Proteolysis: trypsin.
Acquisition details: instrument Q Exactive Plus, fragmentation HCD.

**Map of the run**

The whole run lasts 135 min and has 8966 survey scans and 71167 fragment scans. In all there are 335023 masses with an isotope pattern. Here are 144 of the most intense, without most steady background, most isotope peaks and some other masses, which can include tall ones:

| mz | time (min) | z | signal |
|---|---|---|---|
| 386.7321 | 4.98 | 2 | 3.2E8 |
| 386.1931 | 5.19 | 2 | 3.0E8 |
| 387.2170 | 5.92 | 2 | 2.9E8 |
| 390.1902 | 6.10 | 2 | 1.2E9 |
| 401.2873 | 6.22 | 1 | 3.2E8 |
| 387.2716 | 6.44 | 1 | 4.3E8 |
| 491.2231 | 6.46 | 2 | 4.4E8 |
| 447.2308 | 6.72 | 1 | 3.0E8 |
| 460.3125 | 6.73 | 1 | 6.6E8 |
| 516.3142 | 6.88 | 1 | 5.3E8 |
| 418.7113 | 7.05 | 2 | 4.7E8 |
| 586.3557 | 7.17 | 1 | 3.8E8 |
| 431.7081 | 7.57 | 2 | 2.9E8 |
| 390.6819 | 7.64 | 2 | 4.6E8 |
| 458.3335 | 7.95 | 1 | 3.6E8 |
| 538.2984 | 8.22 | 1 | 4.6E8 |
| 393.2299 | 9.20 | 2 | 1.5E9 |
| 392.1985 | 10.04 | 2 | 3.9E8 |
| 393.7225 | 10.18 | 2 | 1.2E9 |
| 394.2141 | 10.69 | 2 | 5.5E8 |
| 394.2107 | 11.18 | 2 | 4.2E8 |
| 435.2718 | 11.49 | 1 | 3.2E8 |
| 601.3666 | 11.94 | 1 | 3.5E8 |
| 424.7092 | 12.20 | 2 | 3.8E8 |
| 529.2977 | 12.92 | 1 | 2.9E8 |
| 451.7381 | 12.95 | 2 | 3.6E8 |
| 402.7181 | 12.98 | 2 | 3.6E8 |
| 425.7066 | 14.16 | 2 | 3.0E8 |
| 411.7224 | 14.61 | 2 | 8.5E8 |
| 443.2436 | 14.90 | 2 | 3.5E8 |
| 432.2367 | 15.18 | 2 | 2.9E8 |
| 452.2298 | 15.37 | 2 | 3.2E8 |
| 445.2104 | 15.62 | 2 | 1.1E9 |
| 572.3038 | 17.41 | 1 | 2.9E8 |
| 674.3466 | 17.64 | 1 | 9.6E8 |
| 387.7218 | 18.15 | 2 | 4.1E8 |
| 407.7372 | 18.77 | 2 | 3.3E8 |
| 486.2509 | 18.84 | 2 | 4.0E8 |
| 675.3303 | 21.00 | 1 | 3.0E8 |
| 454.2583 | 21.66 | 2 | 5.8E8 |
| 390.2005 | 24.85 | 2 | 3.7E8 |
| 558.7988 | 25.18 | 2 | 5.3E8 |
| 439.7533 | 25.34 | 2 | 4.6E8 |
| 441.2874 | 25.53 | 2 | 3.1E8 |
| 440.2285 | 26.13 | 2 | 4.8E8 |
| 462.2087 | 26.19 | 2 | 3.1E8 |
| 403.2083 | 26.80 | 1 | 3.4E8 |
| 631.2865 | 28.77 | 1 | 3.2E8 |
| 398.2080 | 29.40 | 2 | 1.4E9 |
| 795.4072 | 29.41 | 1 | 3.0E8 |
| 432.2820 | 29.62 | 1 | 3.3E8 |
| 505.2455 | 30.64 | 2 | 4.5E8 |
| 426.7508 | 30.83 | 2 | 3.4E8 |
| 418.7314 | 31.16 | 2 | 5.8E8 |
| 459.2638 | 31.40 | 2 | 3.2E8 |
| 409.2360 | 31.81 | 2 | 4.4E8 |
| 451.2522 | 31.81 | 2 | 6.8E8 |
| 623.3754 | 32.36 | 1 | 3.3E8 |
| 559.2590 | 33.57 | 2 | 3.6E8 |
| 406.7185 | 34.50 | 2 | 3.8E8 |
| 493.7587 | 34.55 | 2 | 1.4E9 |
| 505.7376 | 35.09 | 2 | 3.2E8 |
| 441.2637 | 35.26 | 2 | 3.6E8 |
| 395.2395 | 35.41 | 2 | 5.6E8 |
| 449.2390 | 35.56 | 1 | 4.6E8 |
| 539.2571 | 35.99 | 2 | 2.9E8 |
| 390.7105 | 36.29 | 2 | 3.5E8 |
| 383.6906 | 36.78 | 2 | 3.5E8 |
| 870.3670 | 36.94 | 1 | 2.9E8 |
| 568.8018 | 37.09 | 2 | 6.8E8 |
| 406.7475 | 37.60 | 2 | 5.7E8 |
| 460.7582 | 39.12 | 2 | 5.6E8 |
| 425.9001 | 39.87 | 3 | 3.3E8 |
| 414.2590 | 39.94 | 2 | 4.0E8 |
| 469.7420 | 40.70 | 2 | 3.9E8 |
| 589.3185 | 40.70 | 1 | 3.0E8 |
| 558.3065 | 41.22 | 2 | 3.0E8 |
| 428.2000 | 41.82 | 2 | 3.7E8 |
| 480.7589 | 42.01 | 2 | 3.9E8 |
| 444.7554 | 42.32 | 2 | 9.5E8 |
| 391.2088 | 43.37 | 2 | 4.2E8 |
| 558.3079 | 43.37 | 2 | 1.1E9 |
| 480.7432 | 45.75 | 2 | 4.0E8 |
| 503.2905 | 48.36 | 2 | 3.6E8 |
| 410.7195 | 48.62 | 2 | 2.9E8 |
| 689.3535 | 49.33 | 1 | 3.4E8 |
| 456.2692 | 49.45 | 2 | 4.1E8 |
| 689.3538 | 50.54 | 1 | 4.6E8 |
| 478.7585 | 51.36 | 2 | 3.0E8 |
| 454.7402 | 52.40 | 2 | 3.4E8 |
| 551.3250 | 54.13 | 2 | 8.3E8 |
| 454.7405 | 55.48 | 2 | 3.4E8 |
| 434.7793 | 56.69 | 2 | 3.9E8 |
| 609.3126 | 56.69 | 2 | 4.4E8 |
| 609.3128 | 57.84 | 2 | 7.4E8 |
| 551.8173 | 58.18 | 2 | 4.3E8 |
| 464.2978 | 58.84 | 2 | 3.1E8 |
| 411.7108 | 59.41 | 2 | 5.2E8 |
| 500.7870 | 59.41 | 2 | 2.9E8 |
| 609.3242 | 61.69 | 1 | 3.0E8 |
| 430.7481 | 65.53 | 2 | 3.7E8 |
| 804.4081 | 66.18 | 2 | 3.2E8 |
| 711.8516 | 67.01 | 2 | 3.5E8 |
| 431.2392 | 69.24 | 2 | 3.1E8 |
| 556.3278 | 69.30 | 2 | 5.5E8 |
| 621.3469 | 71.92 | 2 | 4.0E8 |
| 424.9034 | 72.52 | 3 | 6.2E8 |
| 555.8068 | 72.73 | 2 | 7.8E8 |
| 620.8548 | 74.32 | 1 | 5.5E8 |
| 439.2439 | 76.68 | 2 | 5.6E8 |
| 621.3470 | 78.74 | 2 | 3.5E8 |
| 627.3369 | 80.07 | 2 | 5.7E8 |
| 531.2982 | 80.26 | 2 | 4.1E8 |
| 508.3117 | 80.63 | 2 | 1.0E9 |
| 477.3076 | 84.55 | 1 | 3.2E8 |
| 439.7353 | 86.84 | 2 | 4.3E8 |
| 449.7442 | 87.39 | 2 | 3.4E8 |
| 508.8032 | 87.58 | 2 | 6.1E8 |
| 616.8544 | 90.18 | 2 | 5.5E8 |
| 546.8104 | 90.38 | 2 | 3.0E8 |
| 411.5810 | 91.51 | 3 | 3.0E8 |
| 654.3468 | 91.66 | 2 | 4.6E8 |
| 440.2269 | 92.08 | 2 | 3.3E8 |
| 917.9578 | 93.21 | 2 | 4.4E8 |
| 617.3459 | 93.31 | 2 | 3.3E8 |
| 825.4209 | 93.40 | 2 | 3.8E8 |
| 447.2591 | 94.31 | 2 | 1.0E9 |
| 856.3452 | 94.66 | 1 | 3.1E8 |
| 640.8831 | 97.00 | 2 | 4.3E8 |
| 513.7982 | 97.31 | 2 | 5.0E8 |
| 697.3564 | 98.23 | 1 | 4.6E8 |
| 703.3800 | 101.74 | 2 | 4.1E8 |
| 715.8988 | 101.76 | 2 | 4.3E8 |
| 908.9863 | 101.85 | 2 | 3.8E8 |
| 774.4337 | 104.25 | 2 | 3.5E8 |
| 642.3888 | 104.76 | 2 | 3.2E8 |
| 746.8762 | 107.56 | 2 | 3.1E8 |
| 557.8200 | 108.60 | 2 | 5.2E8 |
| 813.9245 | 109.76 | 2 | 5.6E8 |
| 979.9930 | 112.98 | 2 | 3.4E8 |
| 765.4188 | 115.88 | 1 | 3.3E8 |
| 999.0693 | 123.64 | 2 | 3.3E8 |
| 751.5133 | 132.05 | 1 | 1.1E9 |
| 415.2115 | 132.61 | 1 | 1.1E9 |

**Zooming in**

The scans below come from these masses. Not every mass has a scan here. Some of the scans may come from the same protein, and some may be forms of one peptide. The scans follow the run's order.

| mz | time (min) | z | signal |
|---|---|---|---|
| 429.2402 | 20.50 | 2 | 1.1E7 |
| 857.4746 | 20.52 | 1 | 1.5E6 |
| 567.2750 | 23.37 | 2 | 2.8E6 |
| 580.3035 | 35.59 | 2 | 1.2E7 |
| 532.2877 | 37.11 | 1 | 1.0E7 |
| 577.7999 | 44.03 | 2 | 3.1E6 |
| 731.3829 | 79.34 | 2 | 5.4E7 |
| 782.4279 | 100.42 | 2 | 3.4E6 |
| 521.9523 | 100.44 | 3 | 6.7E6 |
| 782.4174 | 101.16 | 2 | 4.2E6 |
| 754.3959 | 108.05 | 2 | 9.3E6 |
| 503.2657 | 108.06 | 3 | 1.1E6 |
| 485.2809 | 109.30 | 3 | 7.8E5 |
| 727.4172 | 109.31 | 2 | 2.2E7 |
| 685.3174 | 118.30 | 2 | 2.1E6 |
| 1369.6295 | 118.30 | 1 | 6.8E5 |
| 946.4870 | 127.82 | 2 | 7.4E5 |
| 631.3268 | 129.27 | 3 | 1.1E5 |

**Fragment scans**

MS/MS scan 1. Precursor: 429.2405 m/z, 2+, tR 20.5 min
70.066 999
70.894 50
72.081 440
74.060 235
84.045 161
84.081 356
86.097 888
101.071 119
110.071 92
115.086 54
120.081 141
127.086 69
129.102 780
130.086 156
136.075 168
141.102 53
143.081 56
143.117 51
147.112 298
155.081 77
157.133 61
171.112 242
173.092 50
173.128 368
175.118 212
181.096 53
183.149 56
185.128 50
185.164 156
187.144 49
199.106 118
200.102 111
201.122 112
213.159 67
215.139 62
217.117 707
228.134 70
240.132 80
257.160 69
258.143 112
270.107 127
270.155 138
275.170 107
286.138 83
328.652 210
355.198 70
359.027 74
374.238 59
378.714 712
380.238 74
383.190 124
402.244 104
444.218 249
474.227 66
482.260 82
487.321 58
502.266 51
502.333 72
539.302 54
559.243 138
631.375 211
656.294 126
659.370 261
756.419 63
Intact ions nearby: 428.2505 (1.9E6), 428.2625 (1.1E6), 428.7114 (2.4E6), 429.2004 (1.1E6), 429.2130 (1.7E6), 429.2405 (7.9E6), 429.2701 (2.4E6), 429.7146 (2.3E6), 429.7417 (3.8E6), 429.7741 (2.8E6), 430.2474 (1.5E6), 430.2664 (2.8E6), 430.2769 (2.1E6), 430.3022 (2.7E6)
Plausible peptides:
  TPGN(deam)IVQK: 98%
Assigned peaks:
147.11 → y1
275.17 → y2
374.24 → y3
487.32 → y4
659.37 → y6
756.42 → y7
378.71 → y7²⁺
199.11 → b2
129.10 → y1-H2O
130.09 → y1-NH3
257.16 → y2-H2O
258.14 → y2-NH3
181.10 → b2-H2O
74.06 → a1
171.11 → a2
228.13 → a3
127.09 → internal-PG-CO
155.08 → internal-PG
185.16 → internal-IV-CO
213.16 → internal-IV
270.11 → internal-PGN(deam)
286.14 → internal-GN(deam)I
383.19 → internal-PGN(deam)I
482.26 → internal-PGN(deam)IV
70.07 → immonium P
72.08 → immonium V
84.05 → immonium Q-NH3
84.08 → immonium K-NH3
86.10 → immonium L/I
101.07 → immonium Q

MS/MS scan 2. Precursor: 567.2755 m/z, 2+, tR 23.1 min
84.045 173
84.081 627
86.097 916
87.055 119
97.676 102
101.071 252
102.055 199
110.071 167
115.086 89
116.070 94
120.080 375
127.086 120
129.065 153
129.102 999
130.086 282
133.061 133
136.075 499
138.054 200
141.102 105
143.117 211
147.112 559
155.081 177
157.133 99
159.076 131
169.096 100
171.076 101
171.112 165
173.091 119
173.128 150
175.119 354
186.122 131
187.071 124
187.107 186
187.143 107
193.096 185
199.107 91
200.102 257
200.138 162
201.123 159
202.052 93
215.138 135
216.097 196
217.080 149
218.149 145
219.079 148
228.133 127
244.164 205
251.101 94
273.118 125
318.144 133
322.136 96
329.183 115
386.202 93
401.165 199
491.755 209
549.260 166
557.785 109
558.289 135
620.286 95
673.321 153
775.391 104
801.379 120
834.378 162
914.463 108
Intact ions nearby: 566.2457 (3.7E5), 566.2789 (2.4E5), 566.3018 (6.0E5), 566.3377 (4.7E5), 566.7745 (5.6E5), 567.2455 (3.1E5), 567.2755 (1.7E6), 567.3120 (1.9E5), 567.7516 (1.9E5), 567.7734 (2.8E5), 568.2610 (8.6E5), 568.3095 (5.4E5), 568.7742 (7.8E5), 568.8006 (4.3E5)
Plausible peptides:
  GAAVDVSADEAK selected as M+1: 90%
Assigned peaks:
147.11 → y1
218.15 → y2
620.29 → y6
834.38 → y8
129.07 → b2
200.10 → b3
129.10 → y1-H2O
130.09 → y1-NH3
200.14 → y2-H2O
201.12 → y2-NH3
329.18 → y3-H2O
101.07 → a2
84.05 → immonium E-H2O
84.08 → immonium K-NH3
102.06 → immonium E

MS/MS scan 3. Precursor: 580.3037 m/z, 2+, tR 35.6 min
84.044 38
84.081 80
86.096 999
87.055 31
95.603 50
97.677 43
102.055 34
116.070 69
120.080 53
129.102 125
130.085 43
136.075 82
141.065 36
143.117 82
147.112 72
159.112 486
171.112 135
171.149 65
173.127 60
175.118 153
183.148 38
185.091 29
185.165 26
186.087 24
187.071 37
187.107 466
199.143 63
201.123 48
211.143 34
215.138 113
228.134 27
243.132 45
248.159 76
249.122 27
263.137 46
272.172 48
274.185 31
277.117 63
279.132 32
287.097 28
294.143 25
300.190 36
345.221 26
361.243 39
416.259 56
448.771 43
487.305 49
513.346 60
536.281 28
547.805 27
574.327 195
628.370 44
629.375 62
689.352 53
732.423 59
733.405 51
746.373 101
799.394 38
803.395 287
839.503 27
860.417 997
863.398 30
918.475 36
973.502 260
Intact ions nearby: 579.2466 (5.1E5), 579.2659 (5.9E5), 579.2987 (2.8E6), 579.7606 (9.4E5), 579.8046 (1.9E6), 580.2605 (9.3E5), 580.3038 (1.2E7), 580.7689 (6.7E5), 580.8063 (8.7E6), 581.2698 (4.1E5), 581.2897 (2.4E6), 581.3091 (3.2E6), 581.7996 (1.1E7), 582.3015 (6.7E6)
Plausible peptides:
  SVIGGGDSAAAVR: 99%
Assigned peaks:
175.12 → y1
274.19 → y2
345.22 → y3
416.26 → y4
574.33 → y6
689.35 → y7
746.37 → y8
803.40 → y9
860.42 → y10
973.50 → y11
187.11 → b2
300.19 → b3
159.11 → a2
143.12 → internal-IG-CO
171.11 → internal-IG
228.13 → internal-IGG
287.10 → internal-GGGD
86.10 → immonium L/I

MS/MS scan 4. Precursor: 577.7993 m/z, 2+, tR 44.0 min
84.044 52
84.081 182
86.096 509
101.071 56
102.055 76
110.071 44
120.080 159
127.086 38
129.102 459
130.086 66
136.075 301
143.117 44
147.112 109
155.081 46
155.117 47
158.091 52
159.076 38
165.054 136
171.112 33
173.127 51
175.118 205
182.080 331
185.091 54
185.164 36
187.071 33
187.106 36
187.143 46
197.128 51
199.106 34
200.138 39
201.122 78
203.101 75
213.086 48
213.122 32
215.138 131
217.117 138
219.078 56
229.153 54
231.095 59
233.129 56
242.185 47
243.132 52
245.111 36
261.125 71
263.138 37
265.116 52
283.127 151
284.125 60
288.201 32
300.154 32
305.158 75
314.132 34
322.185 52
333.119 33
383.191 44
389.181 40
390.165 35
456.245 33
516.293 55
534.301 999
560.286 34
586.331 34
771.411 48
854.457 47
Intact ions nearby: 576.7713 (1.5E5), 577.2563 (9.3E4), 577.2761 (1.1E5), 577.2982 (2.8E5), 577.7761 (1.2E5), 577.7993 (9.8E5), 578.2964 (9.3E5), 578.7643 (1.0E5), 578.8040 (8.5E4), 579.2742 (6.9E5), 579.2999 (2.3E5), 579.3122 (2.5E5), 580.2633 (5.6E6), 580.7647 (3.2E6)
Plausible peptides:
  IKEGLTETTY: 65%
  other: 35%
Assigned peaks:
182.08 → y1
283.13 → y2
242.19 → b2
771.41 → b7
265.12 → y2-H2O
854.46 → b8-H2O
300.15 → internal-EGL
84.04 → immonium E-H2O
84.08 → immonium K-NH3
86.10 → immonium L/I
102.06 → immonium E
136.08 → immonium Y

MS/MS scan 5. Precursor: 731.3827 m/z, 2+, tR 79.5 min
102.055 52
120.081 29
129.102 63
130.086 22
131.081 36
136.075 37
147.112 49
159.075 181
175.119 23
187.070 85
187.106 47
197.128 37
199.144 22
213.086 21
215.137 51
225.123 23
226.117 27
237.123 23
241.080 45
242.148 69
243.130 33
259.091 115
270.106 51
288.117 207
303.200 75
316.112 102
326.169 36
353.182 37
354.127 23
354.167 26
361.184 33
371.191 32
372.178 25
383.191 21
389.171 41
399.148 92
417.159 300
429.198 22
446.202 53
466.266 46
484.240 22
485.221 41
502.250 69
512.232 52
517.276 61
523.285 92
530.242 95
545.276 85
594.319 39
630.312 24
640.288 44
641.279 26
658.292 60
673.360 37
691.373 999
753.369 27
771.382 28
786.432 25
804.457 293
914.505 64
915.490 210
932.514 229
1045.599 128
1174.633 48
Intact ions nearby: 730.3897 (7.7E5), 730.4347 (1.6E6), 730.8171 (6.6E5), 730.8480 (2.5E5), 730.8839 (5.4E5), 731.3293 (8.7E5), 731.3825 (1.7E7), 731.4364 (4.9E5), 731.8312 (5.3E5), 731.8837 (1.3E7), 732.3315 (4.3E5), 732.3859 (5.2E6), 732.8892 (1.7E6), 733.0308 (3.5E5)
Plausible peptides:
  TGEEIQIPAGYGVK: 99%
Assigned peaks:
147.11 → y1
303.20 → y3
466.27 → y4
523.29 → y5
594.32 → y6
691.37 → y7
804.46 → y8
932.51 → y9
1045.60 → y10
1174.63 → y11
159.08 → b2
288.12 → b3
417.16 → b4
530.24 → b5
771.38 → b7
129.10 → y1-H2O
130.09 → y1-NH3
915.49 → y9-NH3
270.11 → b3-H2O
399.15 → b4-H2O
512.23 → b5-H2O
640.29 → b6-H2O
641.28 → b6-NH3
753.37 → b7-H2O
131.08 → a2
502.25 → a5
187.07 → internal-GE
226.12 → internal-PAG
241.08 → internal-EE-H2O
242.15 → internal-IQ
259.09 → internal-EE
316.11 → internal-GEE
353.18 → internal-EIQ-H2O
371.19 → internal-EIQ
429.20 → internal-GEEI
446.20 → internal-PAGYG
102.06 → immonium E
136.08 → immonium Y

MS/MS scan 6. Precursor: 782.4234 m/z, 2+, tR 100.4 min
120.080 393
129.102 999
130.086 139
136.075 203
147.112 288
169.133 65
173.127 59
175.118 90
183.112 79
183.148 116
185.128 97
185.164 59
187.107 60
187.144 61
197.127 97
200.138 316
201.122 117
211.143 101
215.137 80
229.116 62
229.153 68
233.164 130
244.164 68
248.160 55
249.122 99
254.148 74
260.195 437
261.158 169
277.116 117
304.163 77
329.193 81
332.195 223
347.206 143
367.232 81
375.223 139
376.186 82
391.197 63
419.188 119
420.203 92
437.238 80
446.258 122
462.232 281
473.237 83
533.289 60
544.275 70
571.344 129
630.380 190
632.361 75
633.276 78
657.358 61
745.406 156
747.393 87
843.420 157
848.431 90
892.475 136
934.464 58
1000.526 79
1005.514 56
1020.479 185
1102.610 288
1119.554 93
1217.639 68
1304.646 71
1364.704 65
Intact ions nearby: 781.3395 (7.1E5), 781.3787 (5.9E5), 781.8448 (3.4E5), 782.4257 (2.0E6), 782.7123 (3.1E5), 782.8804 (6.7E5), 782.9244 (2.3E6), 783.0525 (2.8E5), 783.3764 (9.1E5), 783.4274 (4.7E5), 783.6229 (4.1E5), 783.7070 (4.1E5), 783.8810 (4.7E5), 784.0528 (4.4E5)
Plausible peptides:
  FLALVGDTDVISGEK: 90%
Assigned peaks:
147.11 → y1
420.20 → y4
533.29 → y5
632.36 → y6
848.43 → y8
1020.48 → y10
1119.55 → y11
261.16 → b2
332.20 → b3
129.10 → y1-H2O
130.09 → y1-NH3
233.16 → a2
120.08 → immonium F

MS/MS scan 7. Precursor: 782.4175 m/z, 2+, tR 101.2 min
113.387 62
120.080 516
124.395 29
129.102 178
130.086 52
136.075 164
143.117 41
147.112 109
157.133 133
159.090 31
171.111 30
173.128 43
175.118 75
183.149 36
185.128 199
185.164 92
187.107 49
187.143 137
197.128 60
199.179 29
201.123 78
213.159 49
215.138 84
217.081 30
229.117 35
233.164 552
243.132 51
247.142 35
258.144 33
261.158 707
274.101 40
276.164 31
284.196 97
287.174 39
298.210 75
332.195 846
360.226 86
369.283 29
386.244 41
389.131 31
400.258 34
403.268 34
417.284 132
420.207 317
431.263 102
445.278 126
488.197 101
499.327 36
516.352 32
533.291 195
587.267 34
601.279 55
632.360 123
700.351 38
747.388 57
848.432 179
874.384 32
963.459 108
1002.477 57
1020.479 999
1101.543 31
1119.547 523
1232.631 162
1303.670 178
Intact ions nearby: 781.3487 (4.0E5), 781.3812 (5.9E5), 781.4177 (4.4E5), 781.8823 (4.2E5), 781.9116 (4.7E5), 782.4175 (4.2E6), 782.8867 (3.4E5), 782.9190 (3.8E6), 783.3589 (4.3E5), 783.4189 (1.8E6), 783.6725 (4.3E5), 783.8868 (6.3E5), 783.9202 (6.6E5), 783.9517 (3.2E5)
The same precursor as scan 6. Recurring here: that scan's b3, y1, y4, y5, y6, y8, y10 and y11.
Plausible peptides:
  FLALVGDTDVISGEK: 99%
Assigned peaks:
147.11 → y1
420.21 → y4
533.29 → y5
632.36 → y6
747.39 → y7
848.43 → y8
963.46 → y9
1020.48 → y10
1119.55 → y11
1232.63 → y12
1303.67 → y13
261.16 → b2
332.20 → b3
445.28 → b4
129.10 → y1-H2O
130.09 → y1-NH3
258.14 → y2-H2O
1002.48 → y10-H2O
1101.54 → y11-H2O
233.16 → a2
417.28 → a4
157.13 → internal-LA-CO
173.13 → internal-IS-CO
185.13 → internal-LA
185.16 → internal-LV-CO
201.12 → internal-IS
213.16 → internal-LV
217.08 → internal-DT
274.10 → internal-GDT
284.20 → internal-ALV
298.21 → internal-LAL
389.13 → internal-GDTD
120.08 → immonium F

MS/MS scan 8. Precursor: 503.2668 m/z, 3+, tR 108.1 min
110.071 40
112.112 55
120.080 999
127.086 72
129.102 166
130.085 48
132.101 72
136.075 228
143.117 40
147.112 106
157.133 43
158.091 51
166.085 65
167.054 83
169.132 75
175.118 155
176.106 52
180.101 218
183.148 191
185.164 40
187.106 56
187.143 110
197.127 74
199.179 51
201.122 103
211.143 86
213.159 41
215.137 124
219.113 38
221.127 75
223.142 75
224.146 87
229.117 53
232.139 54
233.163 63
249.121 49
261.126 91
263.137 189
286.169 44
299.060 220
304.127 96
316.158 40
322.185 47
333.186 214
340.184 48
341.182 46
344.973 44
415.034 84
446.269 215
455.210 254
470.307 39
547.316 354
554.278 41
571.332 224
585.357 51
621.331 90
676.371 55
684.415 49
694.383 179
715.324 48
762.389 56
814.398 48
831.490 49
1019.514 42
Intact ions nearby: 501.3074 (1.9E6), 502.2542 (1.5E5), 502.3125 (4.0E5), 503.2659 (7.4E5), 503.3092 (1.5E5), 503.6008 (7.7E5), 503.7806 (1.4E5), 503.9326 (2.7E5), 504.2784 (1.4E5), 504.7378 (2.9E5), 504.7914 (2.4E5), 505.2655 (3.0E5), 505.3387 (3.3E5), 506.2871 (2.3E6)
Plausible peptides:
  LM(ox)PIEDVFTITGR: 99%
Assigned peaks:
175.12 → y1
232.14 → y2
333.19 → y3
446.27 → y4
547.32 → y5
694.38 → y6
261.13 → b2
715.32 → b6
814.40 → b7
158.09 → y1-NH3
316.16 → y3-NH3
676.37 → y6-H2O
1019.51 → y9-H2O
197.13 → b2-CH4SO
340.18 → internal-PIE
455.21 → internal-PIED
554.28 → internal-PIEDV
120.08 → immonium F

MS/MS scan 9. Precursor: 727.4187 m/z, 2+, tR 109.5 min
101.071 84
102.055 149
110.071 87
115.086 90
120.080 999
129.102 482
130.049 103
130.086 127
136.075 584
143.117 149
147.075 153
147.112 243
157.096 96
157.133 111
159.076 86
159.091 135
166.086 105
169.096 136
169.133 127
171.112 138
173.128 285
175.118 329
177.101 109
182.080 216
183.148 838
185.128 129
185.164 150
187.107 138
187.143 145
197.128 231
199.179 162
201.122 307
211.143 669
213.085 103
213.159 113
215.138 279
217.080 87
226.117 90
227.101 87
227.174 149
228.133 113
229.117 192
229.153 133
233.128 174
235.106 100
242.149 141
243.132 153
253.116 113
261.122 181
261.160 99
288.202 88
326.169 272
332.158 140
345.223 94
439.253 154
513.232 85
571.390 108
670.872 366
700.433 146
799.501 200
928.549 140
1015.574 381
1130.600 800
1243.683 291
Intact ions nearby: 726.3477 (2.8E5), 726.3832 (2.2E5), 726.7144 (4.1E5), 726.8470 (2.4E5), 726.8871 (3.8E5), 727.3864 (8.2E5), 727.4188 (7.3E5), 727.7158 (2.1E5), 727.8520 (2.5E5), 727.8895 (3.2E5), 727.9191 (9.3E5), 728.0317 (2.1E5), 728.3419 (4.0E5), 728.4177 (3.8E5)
Plausible peptides:
  LPIN(deam)SEVEILGIR: 99%
Assigned peaks:
175.12 → y1
288.20 → y2
345.22 → y3
571.39 → y5
700.43 → y6
799.50 → y7
928.55 → y8
1015.57 → y9
1130.60 → y10
1243.68 → y11
670.87 → y12²⁺
211.14 → b2
439.25 → b4
183.15 → a2
326.17 → internal-PIN(deam)
102.06 → immonium E

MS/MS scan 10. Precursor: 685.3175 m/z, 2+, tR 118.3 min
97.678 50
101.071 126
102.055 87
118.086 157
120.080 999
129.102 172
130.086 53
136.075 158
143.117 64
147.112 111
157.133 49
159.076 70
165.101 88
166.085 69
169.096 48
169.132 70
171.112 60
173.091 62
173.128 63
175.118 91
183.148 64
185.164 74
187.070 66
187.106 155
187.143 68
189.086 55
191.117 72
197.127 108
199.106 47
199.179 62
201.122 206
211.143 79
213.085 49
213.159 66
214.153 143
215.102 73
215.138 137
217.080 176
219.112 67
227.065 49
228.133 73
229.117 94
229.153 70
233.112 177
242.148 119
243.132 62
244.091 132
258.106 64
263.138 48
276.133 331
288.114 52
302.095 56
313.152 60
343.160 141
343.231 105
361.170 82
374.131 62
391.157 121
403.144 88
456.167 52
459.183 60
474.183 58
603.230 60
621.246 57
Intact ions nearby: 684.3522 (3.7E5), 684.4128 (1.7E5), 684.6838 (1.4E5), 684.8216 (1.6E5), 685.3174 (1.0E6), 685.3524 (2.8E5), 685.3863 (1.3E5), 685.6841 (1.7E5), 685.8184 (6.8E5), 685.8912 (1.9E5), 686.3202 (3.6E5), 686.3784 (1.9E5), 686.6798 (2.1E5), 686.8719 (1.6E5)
Plausible peptides:
  TDADAFLGAFQDV: 99%
Assigned peaks:
118.09 → y1
233.11 → y2
361.17 → y3
217.08 → b2
288.11 → b3
403.14 → b4
474.18 → b5
621.25 → b6
215.10 → y2-H2O
343.16 → y3-H2O
456.17 → b5-H2O
603.23 → b6-H2O
189.09 → a2
242.15 → internal-LGA
258.11 → internal-ADA
276.13 → internal-GAF
302.10 → internal-DAD
391.16 → internal-FQD
101.07 → immonium Q
120.08 → immonium F

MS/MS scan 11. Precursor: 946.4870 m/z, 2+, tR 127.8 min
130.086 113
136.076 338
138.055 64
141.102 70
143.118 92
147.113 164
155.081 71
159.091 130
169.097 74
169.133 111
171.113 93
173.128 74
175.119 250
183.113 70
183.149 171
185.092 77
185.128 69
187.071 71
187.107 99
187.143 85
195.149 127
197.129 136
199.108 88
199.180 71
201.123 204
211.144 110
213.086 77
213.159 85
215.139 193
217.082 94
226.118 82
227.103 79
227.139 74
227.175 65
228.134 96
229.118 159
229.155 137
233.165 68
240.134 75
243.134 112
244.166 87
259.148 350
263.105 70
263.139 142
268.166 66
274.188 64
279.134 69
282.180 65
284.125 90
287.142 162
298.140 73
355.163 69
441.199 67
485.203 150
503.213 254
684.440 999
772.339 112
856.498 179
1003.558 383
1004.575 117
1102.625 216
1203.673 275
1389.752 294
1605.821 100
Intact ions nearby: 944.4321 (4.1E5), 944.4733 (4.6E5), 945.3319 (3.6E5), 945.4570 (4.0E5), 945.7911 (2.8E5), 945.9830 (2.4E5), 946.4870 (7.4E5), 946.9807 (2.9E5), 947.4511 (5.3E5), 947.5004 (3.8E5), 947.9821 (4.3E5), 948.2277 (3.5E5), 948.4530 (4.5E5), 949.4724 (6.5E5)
Plausible peptides:
  (+26)-M(ox)LDTWTVFGDPSLLVR: 85%
  other: 15%
Assigned peaks:
175.12 → y1
274.19 → y2
684.44 → y6
1003.56 → y9
1102.63 → y10
1203.67 → y11
1389.75 → y12
1605.82 → y14
287.14 → b2
503.21 → b4
485.20 → b4-H2O
772.34 → b6-H2O
259.15 → a2
173.13 → internal-TV-CO
183.11 → internal-TV-H2O
185.09 → internal-PS
199.18 → internal-LL-CO
201.12 → internal-TV
213.09 → internal-DP
213.16 → internal-LV
217.08 → internal-DT
227.18 → internal-LL
229.12 → internal-LD
159.09 → immonium W

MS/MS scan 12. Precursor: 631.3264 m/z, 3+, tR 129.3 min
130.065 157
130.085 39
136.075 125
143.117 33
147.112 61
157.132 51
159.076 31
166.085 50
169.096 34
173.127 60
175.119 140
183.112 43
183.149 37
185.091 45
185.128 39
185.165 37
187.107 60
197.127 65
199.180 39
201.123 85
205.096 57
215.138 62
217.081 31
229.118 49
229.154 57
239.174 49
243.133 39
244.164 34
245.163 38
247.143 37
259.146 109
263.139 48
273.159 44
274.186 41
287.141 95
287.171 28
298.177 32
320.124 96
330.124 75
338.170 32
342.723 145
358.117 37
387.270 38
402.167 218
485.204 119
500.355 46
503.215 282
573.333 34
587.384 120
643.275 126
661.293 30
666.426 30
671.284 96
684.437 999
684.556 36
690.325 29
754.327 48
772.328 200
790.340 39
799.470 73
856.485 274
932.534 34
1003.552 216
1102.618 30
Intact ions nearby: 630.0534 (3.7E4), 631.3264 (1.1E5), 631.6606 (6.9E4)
The same neutral mass as scan 11, at another charge. The peaks in common include that scan's b2, b4, y1, y2, y6, y9 and y10.
Plausible peptides:
  (+26)-M(ox)LDTWTVFGDPSLLVR: 90%
Assigned peaks:
175.12 → y1
274.19 → y2
387.27 → y3
500.36 → y4
587.38 → y5
684.44 → y6
342.72 → y6²⁺
799.47 → y7
856.49 → y8
1003.55 → y9
1102.62 → y10
287.14 → b2
402.17 → b3
503.22 → b4
790.34 → b6
666.43 → y6-H2O
338.17 → b3-CH4SO
485.20 → b4-H2O
671.28 → b5-H2O
772.33 → b6-H2O
259.15 → a2
173.13 → internal-TV-CO
183.11 → internal-TV-H2O
185.09 → internal-PS
201.12 → internal-TV
205.10 → internal-FG
217.08 → internal-DT
229.12 → internal-LD
247.14 → internal-VF
298.18 → internal-PSL
320.12 → internal-FGD

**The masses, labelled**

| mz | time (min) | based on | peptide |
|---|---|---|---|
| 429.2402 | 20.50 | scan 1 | TPGN(deam)IVQK |
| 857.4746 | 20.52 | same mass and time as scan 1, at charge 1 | TPGN(deam)IVQK |
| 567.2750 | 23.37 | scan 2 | GAAVDVSADEAK selected as M+1 |
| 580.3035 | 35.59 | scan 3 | SVIGGGDSAAAVR |
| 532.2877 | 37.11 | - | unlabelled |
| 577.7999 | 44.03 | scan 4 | IKEGLTETTY (uncertain) |
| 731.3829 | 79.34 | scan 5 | TGEEIQIPAGYGVK |
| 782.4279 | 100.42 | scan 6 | FLALVGDTDVISGEK |
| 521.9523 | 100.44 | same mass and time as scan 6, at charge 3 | FLALVGDTDVISGEK |
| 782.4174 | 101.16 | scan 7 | FLALVGDTDVISGEK |
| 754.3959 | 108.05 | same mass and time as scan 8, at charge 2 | LM(ox)PIEDVFTITGR |
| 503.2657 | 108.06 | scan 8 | LM(ox)PIEDVFTITGR |
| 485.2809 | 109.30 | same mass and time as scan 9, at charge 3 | LPIN(deam)SEVEILGIR |
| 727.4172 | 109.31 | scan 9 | LPIN(deam)SEVEILGIR |
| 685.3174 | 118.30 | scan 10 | TDADAFLGAFQDV |
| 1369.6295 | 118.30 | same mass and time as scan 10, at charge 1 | TDADAFLGAFQDV |
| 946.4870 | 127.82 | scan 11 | (+26)-M(ox)LDTWTVFGDPSLLVR |
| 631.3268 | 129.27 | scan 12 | (+26)-M(ox)LDTWTVFGDPSLLVR |